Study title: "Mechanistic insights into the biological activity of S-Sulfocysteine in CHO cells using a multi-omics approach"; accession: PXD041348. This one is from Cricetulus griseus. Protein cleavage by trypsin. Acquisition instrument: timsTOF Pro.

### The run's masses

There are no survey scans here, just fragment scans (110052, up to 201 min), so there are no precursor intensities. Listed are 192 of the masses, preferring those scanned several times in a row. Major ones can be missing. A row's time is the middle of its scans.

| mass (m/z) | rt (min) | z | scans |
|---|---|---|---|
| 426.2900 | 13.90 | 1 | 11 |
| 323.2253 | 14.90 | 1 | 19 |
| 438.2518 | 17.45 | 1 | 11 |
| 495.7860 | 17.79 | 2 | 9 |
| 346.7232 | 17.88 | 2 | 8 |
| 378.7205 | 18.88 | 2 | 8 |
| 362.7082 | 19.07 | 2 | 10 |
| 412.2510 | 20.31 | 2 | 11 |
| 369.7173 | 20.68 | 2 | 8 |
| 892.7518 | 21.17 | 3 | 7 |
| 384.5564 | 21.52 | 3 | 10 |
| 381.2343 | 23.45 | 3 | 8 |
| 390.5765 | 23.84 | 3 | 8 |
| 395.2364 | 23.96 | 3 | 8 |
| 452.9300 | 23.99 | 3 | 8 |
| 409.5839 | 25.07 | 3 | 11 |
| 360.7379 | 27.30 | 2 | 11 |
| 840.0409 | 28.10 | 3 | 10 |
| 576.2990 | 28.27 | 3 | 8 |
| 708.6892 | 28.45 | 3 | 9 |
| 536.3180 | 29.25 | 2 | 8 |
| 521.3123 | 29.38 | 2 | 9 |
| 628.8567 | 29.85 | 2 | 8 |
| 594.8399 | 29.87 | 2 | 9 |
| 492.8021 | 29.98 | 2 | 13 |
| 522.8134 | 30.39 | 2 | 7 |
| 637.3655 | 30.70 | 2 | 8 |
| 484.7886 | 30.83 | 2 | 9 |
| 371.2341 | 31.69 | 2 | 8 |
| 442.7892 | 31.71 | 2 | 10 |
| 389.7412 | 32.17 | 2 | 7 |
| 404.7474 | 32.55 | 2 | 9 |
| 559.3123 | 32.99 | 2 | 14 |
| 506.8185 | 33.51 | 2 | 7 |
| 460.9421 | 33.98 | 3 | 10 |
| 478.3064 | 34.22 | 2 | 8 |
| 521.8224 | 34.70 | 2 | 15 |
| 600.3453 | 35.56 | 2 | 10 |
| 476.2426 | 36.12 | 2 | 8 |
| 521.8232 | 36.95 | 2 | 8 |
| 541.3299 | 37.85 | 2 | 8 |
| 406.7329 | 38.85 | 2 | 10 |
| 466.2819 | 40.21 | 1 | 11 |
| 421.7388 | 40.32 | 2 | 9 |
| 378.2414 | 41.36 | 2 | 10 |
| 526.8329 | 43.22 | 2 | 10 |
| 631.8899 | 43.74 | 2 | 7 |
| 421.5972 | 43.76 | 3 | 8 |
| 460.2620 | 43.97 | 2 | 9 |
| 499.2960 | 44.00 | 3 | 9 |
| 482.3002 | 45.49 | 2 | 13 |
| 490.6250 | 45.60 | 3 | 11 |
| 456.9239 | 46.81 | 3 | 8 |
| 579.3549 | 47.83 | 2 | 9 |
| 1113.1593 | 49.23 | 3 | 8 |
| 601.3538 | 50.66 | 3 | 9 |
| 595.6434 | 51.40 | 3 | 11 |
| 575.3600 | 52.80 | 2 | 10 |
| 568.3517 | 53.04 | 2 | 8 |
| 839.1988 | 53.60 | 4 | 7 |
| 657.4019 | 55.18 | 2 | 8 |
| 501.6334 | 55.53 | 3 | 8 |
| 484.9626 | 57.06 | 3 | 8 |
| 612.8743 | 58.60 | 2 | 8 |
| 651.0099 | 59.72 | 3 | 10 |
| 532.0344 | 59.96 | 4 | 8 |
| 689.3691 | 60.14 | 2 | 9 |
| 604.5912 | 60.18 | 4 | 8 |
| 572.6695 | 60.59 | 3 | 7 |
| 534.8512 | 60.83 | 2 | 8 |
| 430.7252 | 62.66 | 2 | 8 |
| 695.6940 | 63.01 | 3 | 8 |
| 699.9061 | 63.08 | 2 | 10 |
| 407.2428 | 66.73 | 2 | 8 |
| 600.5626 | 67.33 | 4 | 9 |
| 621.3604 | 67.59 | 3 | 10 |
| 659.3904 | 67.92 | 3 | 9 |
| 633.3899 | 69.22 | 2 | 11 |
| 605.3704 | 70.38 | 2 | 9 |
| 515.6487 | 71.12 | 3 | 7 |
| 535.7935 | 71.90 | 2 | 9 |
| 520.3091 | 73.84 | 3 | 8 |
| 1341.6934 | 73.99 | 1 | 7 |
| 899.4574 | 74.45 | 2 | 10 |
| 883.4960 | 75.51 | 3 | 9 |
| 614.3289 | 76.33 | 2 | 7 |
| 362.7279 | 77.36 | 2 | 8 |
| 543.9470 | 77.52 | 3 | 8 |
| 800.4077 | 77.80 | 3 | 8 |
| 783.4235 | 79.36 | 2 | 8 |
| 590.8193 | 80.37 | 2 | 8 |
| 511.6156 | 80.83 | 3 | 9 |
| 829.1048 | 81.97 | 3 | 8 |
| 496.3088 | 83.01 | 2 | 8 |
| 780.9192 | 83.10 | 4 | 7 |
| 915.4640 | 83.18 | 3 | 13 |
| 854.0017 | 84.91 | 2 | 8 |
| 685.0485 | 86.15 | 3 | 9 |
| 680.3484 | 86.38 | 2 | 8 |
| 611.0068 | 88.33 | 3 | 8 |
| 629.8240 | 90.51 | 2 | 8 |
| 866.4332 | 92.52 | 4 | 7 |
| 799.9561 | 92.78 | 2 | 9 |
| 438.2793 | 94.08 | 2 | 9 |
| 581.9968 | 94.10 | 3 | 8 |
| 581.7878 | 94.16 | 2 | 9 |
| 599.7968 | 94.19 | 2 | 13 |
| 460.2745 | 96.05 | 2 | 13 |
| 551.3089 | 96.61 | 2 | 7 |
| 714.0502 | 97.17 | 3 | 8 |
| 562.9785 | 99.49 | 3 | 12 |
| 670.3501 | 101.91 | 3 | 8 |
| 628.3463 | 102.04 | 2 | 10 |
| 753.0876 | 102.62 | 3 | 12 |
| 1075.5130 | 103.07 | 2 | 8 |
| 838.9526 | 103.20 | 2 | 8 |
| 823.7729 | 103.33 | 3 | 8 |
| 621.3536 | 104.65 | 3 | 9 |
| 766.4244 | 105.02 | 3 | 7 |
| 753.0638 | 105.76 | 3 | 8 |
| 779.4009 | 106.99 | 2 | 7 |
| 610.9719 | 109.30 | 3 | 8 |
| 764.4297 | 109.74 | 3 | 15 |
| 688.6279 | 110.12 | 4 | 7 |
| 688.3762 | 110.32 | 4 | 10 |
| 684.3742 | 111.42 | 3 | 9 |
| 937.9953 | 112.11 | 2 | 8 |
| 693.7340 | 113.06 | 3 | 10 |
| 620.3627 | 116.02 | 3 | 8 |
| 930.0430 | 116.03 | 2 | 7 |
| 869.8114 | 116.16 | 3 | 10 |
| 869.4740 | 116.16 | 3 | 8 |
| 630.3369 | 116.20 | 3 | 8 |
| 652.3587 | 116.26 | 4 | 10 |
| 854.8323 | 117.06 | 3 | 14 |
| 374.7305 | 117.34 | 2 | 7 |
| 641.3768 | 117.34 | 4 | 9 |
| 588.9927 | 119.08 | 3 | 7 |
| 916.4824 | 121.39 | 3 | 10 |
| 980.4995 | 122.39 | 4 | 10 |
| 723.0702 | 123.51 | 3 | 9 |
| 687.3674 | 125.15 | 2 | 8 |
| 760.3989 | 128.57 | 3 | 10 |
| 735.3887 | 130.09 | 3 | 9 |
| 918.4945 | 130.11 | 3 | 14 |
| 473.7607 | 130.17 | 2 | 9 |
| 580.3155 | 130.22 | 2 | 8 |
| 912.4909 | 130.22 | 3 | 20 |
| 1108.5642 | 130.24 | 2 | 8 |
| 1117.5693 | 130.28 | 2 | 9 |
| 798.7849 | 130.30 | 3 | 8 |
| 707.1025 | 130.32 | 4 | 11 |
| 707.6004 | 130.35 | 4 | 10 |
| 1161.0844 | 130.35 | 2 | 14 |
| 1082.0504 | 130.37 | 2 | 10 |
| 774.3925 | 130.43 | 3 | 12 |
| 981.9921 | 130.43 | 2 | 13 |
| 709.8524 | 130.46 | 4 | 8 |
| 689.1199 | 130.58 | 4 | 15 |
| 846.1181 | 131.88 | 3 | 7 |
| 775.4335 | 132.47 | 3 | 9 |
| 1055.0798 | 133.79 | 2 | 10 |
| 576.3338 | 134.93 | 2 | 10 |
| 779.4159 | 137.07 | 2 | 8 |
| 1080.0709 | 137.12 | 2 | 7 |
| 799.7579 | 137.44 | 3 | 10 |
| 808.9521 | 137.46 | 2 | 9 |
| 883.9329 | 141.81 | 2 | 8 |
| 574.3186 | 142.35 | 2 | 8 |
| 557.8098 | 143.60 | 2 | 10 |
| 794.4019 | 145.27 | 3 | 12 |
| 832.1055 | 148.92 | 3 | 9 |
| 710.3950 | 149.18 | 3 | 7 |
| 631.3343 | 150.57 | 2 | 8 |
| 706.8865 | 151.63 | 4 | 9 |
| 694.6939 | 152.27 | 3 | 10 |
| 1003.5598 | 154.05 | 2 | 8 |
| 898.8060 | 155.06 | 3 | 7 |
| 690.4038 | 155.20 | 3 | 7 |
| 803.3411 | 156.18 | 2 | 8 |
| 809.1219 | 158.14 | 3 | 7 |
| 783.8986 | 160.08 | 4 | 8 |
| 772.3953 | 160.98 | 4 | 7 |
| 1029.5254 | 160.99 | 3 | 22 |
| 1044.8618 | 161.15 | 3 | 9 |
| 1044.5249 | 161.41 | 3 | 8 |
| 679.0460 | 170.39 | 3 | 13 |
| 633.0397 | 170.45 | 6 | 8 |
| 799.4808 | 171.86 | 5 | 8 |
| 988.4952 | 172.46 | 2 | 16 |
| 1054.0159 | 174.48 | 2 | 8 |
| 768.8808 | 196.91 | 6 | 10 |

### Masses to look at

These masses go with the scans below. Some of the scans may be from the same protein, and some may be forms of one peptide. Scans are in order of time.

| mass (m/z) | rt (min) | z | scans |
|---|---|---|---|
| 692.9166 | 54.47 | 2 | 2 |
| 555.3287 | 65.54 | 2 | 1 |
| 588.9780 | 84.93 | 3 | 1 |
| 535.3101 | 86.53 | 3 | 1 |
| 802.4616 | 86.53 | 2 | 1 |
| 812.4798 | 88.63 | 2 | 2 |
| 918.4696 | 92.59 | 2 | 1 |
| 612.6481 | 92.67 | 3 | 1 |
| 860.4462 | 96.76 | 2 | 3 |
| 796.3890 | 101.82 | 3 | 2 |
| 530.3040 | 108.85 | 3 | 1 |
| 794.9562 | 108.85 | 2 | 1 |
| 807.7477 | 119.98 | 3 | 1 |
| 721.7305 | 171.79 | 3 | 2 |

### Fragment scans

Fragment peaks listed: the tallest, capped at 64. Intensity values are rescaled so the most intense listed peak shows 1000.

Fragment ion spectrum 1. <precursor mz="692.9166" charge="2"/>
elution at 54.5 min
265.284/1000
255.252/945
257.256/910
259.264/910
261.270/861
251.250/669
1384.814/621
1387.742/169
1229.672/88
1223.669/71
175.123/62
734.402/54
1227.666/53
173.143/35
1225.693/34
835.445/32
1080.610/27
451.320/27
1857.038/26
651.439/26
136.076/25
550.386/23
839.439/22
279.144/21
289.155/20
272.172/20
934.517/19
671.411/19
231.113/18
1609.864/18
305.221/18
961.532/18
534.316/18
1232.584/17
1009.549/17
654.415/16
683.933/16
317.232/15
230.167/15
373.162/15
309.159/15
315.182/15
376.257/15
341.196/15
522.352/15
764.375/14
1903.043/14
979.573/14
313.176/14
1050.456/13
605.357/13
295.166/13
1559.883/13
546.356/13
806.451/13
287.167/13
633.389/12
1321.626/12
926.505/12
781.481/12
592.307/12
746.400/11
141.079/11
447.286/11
Hits:
  [TMTpro]-TQAETVK[TMTpro] (fairly confident)
From: RAB6-interacting golgin (Gorab, G3HPM4)
Peak labels: 734.402: b4, 835.445: b5, 451.320: y1, 651.439: y3, 550.386: y2, 934.517: b6, 534.316: b2, 979.573: y6, 605.357: b3

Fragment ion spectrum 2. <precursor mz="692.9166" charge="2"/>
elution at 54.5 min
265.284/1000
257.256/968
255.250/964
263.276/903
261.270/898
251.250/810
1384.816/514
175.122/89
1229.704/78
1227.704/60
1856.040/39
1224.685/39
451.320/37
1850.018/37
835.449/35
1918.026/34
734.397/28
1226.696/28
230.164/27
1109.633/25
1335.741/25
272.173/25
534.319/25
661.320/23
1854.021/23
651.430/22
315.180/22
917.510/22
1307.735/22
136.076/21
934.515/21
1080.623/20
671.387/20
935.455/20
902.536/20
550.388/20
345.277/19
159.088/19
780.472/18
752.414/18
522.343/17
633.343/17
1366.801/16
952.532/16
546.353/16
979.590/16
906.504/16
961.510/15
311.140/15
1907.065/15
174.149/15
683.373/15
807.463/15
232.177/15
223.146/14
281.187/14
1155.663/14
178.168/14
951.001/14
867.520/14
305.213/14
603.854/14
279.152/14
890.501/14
Same precursor as scan 1 and at about the same time. Recurring here: that scan's b2, b4, b5, b6, y1, y2 and y3.
Hits:
  [TMTpro]-TQAETVK[TMTpro] (fairly confident)
From: RAB6-interacting golgin (Gorab, G3HPM4)
Peak labels: 451.320: y1, 835.449: b5, 734.397: b4, 534.319: b2, 651.430: y3, 934.515: b6, 550.388: y2, 780.472: y4, 305.213: tag ion

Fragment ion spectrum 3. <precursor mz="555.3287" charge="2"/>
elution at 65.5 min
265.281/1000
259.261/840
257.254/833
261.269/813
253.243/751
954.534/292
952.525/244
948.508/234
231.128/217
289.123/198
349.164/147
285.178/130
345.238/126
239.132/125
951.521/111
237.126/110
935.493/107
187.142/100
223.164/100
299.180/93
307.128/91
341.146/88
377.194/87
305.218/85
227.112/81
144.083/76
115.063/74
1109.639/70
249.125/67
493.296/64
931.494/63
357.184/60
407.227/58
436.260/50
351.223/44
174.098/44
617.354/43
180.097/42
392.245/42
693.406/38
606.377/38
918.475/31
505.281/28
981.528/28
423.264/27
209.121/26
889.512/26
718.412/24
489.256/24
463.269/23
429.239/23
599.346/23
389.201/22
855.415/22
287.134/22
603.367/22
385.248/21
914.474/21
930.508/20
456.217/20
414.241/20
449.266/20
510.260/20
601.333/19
Hits:
  [TMTpro]-STLSLER (fairly confident)
From: Prostaglandin F2 receptor negative regulator (Ptgfrn, A0A9J7J584)
Peak labels: 1109.639: precursor, 493.296: b2, 617.354: y5, 392.245: b1, 693.406: b4, 606.377: b3, 718.412: y6, 599.346: y5-H2O, 287.134: y2-NH3

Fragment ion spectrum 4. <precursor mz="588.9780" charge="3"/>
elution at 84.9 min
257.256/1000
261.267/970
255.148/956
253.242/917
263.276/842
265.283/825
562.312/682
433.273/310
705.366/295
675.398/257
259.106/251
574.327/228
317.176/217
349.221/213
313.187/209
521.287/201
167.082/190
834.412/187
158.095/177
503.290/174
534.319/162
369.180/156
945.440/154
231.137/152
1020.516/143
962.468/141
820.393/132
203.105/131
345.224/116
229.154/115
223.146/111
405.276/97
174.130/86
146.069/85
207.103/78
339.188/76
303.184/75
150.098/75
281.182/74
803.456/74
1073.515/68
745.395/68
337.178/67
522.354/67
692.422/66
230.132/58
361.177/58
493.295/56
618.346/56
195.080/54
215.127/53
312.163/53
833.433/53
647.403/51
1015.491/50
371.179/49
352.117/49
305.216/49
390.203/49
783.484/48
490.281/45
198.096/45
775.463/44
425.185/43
Hits:
  [TMTpro]-QELQQEMALQSR (confident)
From: IRF4-binding protein (Def6, A0A9J7KDS9)
Peak labels: 562.312: b2, 433.273: b1, 705.366: y6, 675.398: b3, 574.327: y5, 313.187: internal-ALQ, 834.412: y7, 158.095: y1-NH3, 503.290: y4, 534.319: a2, 945.440: y8-NH3, 962.468: y8, 405.276: a1, 803.456: b4, 647.403: a3, 390.203: y3, 775.463: a4

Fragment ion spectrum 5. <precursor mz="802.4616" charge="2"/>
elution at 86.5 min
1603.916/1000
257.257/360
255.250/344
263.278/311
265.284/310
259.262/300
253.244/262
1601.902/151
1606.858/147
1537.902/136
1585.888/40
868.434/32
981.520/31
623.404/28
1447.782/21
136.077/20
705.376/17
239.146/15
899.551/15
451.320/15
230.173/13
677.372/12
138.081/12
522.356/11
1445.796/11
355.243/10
Hits:
  [TMTpro]-AEAEYITAK[TMTpro] (fairly confident)
From: RAB6-interacting golgin (Gorab, G3HPM4)
Peak labels: 1603.916: precursor, 868.434: b5, 981.520: b6, 623.404: y3, 136.077: Imm-Y, 705.376: b4, 899.551: y5, 451.320: y1, 522.356: y2

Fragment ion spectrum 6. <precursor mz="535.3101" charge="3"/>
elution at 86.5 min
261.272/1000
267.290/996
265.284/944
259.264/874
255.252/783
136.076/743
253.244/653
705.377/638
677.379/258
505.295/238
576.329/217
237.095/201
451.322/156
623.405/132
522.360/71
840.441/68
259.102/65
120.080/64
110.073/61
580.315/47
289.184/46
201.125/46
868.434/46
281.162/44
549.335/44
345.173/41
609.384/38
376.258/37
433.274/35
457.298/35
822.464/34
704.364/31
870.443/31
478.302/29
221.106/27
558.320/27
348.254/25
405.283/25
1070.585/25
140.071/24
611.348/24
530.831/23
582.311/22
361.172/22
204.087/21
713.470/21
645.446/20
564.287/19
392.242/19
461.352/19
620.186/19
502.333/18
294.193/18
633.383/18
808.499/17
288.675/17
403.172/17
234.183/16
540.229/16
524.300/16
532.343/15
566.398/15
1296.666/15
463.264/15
Same neutral mass as scan 5, at another charge and at about the same time. Shared peaks include that scan's b4, b5, y1, y2 and y3.
Hits:
  [TMTpro]-AEAEYITAK[TMTpro] (confident)
From: RAB6-interacting golgin (Gorab, G3HPM4)
Peak labels: 136.076: Imm-Y, 705.377: b4, 677.379: a4, 505.295: b2, 576.329: b3, 451.322: y1, 623.405: y3, 522.360: y2, 840.441: a5, 868.434: b5, 376.258: b1, 558.320: b3-H2O, 348.254: a1

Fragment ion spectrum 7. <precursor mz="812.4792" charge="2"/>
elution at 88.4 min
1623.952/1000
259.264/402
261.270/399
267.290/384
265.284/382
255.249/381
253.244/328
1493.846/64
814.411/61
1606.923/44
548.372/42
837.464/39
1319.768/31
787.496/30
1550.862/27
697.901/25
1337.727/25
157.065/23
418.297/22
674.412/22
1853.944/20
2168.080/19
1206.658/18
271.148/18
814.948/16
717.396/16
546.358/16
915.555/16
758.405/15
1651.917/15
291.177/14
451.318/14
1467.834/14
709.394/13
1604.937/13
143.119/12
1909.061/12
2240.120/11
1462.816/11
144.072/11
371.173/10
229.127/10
Hits:
  [TMTpro]-LQQLQEEK[TMTpro] (fairly confident)
From: IRF4-binding protein (Def6, A0A9J7KDS9)
Peak labels: 1623.952: precursor, 837.464: y4, 787.496: b4, 418.297: b1, 674.412: b3, 1206.658: y7, 546.358: b2, 915.555: b5, 451.318: y1

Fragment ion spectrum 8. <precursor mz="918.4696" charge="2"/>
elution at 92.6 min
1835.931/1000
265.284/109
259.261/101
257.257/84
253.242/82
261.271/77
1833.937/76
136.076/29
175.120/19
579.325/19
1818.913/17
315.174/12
Hits:
  [TMTpro]-MYQTQVSDAGLYR (tentative)
From: Prostaglandin F2 receptor negative regulator (Ptgfrn, A0A9J7J584), if the peptide is right
Peak labels: 1835.931: precursor, 136.076: Imm-Y, 175.120: y1, 579.325: y5

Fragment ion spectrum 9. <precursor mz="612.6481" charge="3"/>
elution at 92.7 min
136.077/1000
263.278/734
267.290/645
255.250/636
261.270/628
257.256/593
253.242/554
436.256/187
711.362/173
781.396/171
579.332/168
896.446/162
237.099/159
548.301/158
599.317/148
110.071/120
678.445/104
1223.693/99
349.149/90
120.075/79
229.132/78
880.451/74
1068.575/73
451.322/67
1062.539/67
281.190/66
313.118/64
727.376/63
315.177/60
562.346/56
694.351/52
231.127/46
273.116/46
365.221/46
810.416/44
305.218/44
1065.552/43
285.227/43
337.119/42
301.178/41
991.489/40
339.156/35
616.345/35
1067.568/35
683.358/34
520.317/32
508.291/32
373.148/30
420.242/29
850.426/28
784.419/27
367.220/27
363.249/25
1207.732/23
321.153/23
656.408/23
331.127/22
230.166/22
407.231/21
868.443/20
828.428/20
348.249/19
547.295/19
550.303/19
Hits:
  [TMTpro]-MYQTQVSDAGLYR (confident)
From: Prostaglandin F2 receptor negative regulator (Ptgfrn, A0A9J7J584)
Peak labels: 136.077: Imm-Y, 436.256: b1, 781.396: y7, 579.332: y5, 599.317: b2, 880.451: y8, 727.376: b3, 694.351: y6, 810.416: b4-H2O, 305.218: tag ion, 991.489: y9-NH3, 508.291: y4, 321.153: y2-NH3, 331.127: internal-SDAG, 828.428: b4

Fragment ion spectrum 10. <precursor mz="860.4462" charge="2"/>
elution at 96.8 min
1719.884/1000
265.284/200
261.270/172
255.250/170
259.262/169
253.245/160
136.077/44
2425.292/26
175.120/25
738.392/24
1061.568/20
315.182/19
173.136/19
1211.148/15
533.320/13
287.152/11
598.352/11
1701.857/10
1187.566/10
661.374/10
Hits:
  [TMTpro]-IDQASLEYSYAR (fairly confident)
From: RAB6-interacting golgin (Gorab, G3HPM4)
Peak labels: 136.077: Imm-Y, 175.120: y1, 1061.568: b7, 533.320: b2, 1187.566: y10, 661.374: b3

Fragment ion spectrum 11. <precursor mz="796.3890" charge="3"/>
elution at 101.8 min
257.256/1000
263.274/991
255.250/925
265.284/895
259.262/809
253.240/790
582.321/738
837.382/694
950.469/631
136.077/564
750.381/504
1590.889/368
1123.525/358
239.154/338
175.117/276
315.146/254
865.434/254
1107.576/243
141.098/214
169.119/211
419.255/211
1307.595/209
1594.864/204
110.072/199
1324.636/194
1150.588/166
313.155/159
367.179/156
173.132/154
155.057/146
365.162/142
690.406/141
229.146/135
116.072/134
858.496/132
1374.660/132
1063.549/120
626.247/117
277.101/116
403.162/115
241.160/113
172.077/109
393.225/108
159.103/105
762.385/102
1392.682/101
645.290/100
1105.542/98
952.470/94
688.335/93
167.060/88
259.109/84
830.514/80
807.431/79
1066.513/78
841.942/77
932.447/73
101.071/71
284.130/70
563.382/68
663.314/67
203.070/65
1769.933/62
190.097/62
Hits:
  [TMTpro]-NYPADSNGNSLLSNQDAFR (confident)
From: IRF4-binding protein (Def6, A0A9J7KDS9)
Peak labels: 582.321: b2, 837.382: y7, 950.469: y8, 136.077: Imm-Y, 1123.525: b8, 175.117: y1, 865.434: b5, 419.255: b1, 1307.595: b10-NH3, 1150.588: y10, 1063.549: y9, 393.225: y3, 952.470: b6, 1066.513: b7, 932.447: y8-H2O, 101.071: Imm-Q

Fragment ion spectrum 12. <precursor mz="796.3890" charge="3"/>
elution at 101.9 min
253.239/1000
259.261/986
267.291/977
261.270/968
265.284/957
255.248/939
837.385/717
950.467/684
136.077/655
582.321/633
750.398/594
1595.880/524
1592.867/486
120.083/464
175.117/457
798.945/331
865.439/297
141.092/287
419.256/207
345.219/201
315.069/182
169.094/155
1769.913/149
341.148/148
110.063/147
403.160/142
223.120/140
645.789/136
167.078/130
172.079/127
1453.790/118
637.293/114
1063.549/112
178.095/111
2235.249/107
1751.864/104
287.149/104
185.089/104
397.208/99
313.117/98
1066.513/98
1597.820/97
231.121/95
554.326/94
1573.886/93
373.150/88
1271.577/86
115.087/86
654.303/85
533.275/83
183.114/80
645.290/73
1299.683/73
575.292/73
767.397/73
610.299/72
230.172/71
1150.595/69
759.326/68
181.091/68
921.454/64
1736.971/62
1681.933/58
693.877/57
Same precursor as scan 11 and at about the same time. Recurring here: scan 11's b2, b5, b7, y1, y7, y8, y9 and y10.
Hits:
  [TMTpro]-NYPADSNGNSLLSNQDAFR (confident)
From: IRF4-binding protein (Def6, A0A9J7KDS9)
Peak labels: 837.385: y7, 950.467: y8, 136.077: Imm-Y, 582.321: b2, 750.398: b4, 120.083: Imm-F, 175.117: y1, 865.439: b5, 419.256: b1, 1063.549: y9, 1751.864: b14, 1066.513: b7, 554.326: a2, 1150.595: y10

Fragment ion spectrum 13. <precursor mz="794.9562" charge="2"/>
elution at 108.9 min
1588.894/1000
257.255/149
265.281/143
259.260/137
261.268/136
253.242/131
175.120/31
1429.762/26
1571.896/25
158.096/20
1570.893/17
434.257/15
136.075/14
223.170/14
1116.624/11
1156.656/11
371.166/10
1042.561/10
Hits:
  [TMTpro]-ELQQALEGQLR (fairly confident)
From: IRF4-binding protein (Def6, A0A9J7KDS9)
Peak labels: 1588.894: precursor, 175.120: y1, 434.257: b1, 1116.624: b7, 1042.561: y9

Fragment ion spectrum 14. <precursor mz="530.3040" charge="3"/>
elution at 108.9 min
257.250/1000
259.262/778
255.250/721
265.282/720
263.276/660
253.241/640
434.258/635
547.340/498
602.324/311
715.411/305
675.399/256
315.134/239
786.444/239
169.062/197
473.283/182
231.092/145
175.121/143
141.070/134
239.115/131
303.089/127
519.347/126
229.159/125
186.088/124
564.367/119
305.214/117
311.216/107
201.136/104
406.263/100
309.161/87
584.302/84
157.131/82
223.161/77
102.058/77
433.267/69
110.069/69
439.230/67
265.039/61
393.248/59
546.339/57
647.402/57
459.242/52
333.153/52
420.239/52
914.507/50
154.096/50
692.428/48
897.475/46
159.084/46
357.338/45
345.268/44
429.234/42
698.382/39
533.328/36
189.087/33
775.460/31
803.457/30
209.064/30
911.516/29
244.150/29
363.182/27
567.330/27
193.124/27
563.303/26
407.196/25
Hits:
  [TMTpro]-ELQQALEGQLR (confident)
From: IRF4-binding protein (Def6, A0A9J7KDS9)
Peak labels: 434.258: b1, 547.340: b2, 602.324: y5, 715.411: y6, 675.399: b3, 786.444: y7, 473.283: y4, 175.121: y1, 519.347: a2, 305.214: tag ion, 406.263: a1, 647.402: a3, 914.507: y8, 897.475: y8-NH3, 698.382: y6-NH3, 775.460: a4, 803.457: b4

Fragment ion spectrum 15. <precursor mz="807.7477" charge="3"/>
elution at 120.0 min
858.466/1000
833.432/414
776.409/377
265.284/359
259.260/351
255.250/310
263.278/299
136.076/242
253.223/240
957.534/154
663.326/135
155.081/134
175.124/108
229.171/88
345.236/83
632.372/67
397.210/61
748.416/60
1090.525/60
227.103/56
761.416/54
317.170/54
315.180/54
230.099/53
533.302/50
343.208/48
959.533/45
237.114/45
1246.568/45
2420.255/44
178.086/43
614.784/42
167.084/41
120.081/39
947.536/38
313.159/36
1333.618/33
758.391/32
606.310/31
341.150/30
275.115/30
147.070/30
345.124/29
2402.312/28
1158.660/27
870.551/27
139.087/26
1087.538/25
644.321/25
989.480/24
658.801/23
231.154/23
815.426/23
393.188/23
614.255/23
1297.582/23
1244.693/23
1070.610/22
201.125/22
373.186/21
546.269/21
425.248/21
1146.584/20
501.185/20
Hits:
  [TMTpro]-GDEGLGPC[Carbamidomethyl]SSSLVPEVTGVTR (confident)
From: Lipopolysaccharide-responsive and beige-like anchor protein (Lrba, A0A9J7F2H9)
Peak labels: 858.466: y8, 833.432: b6, 776.409: b5, 957.534: y9, 663.326: b4, 155.081: internal-GP, 632.372: y6, 748.416: a5, 1090.525: b8, 227.103: internal-PE, 761.416: y7, 533.302: y5, 1246.568: b10-H2O, 758.391: b5-H2O, 606.310: b3, 345.124: internal-PC[Carbamidomethyl]S, 815.426: b6-H2O, 1244.693: y12, 1070.610: y10, 201.125: internal-SL

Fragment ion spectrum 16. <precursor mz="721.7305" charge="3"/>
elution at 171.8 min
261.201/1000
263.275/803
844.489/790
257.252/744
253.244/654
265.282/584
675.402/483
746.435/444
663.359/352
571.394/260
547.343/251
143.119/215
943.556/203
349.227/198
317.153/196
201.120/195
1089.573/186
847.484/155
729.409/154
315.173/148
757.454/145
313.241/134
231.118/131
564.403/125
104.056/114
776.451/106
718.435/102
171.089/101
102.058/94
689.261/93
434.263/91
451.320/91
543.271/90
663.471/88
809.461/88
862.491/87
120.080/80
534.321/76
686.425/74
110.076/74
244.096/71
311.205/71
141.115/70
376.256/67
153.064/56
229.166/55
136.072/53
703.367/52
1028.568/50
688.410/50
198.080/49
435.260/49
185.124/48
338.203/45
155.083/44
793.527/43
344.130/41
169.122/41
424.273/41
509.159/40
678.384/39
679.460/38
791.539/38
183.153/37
Hits:
  [TMTpro]-ELQALDDMVSADIGILR (confident)
From: RAB6-interacting golgin (Gorab, G3HPM4)
Peak labels: 844.489: y8, 675.402: b3, 746.435: b4, 571.394: y5, 547.343: b2, 943.556: y9, 1089.573: b7, 729.409: b4-NH3, 757.454: y7, 434.263: b1, 686.425: y6

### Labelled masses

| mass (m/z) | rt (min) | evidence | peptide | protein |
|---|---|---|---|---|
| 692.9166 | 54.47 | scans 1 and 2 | [TMTpro]-TQAETVK[TMTpro] | Gorab |
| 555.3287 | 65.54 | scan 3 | [TMTpro]-STLSLER | Ptgfrn |
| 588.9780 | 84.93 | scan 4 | [TMTpro]-QELQQEMALQSR | Def6 |
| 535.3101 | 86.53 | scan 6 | [TMTpro]-AEAEYITAK[TMTpro] | Gorab |
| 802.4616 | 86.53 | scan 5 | [TMTpro]-AEAEYITAK[TMTpro] | Gorab |
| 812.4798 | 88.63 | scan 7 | [TMTpro]-LQQLQEEK[TMTpro] | Def6 |
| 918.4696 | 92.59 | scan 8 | [TMTpro]-MYQTQVSDAGLYR (uncertain) | Ptgfrn, if the peptide is right |
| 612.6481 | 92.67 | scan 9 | [TMTpro]-MYQTQVSDAGLYR | Ptgfrn |
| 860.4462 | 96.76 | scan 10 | [TMTpro]-IDQASLEYSYAR | Gorab |
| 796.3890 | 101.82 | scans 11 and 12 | [TMTpro]-NYPADSNGNSLLSNQDAFR | Def6 |
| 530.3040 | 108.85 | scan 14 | [TMTpro]-ELQQALEGQLR | Def6 |
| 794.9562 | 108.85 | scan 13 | [TMTpro]-ELQQALEGQLR | Def6 |
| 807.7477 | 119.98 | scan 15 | [TMTpro]-GDEGLGPC[Carbamidomethyl]SSSLVPEVTGVTR | Lrba |
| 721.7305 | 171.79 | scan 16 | [TMTpro]-ELQALDDMVSADIGILR | Gorab |

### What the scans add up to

- Scans 1, 2, 5, 6, 10 and 16: 4 peptides of RAB6-interacting golgin (Gorab, G3HPM4). These scans cover residues 177-183, 190-206, 209-220 and 226-234 of its 367 residues.
- Scans 3 and 9: 2 peptides of Prostaglandin F2 receptor negative regulator (Ptgfrn, A0A9J7J584). These scans cover residues 798-810 and 920-926 of its 1035 residues. Scan 8 may belong here too.
- Scans 4, 7, 11, 12, 13 and 14: 4 peptides of IRF4-binding protein (Def6, A0A9J7KDS9). These scans cover residues 106-124, 354-361, 395-405 and 496-507 of its 634 residues.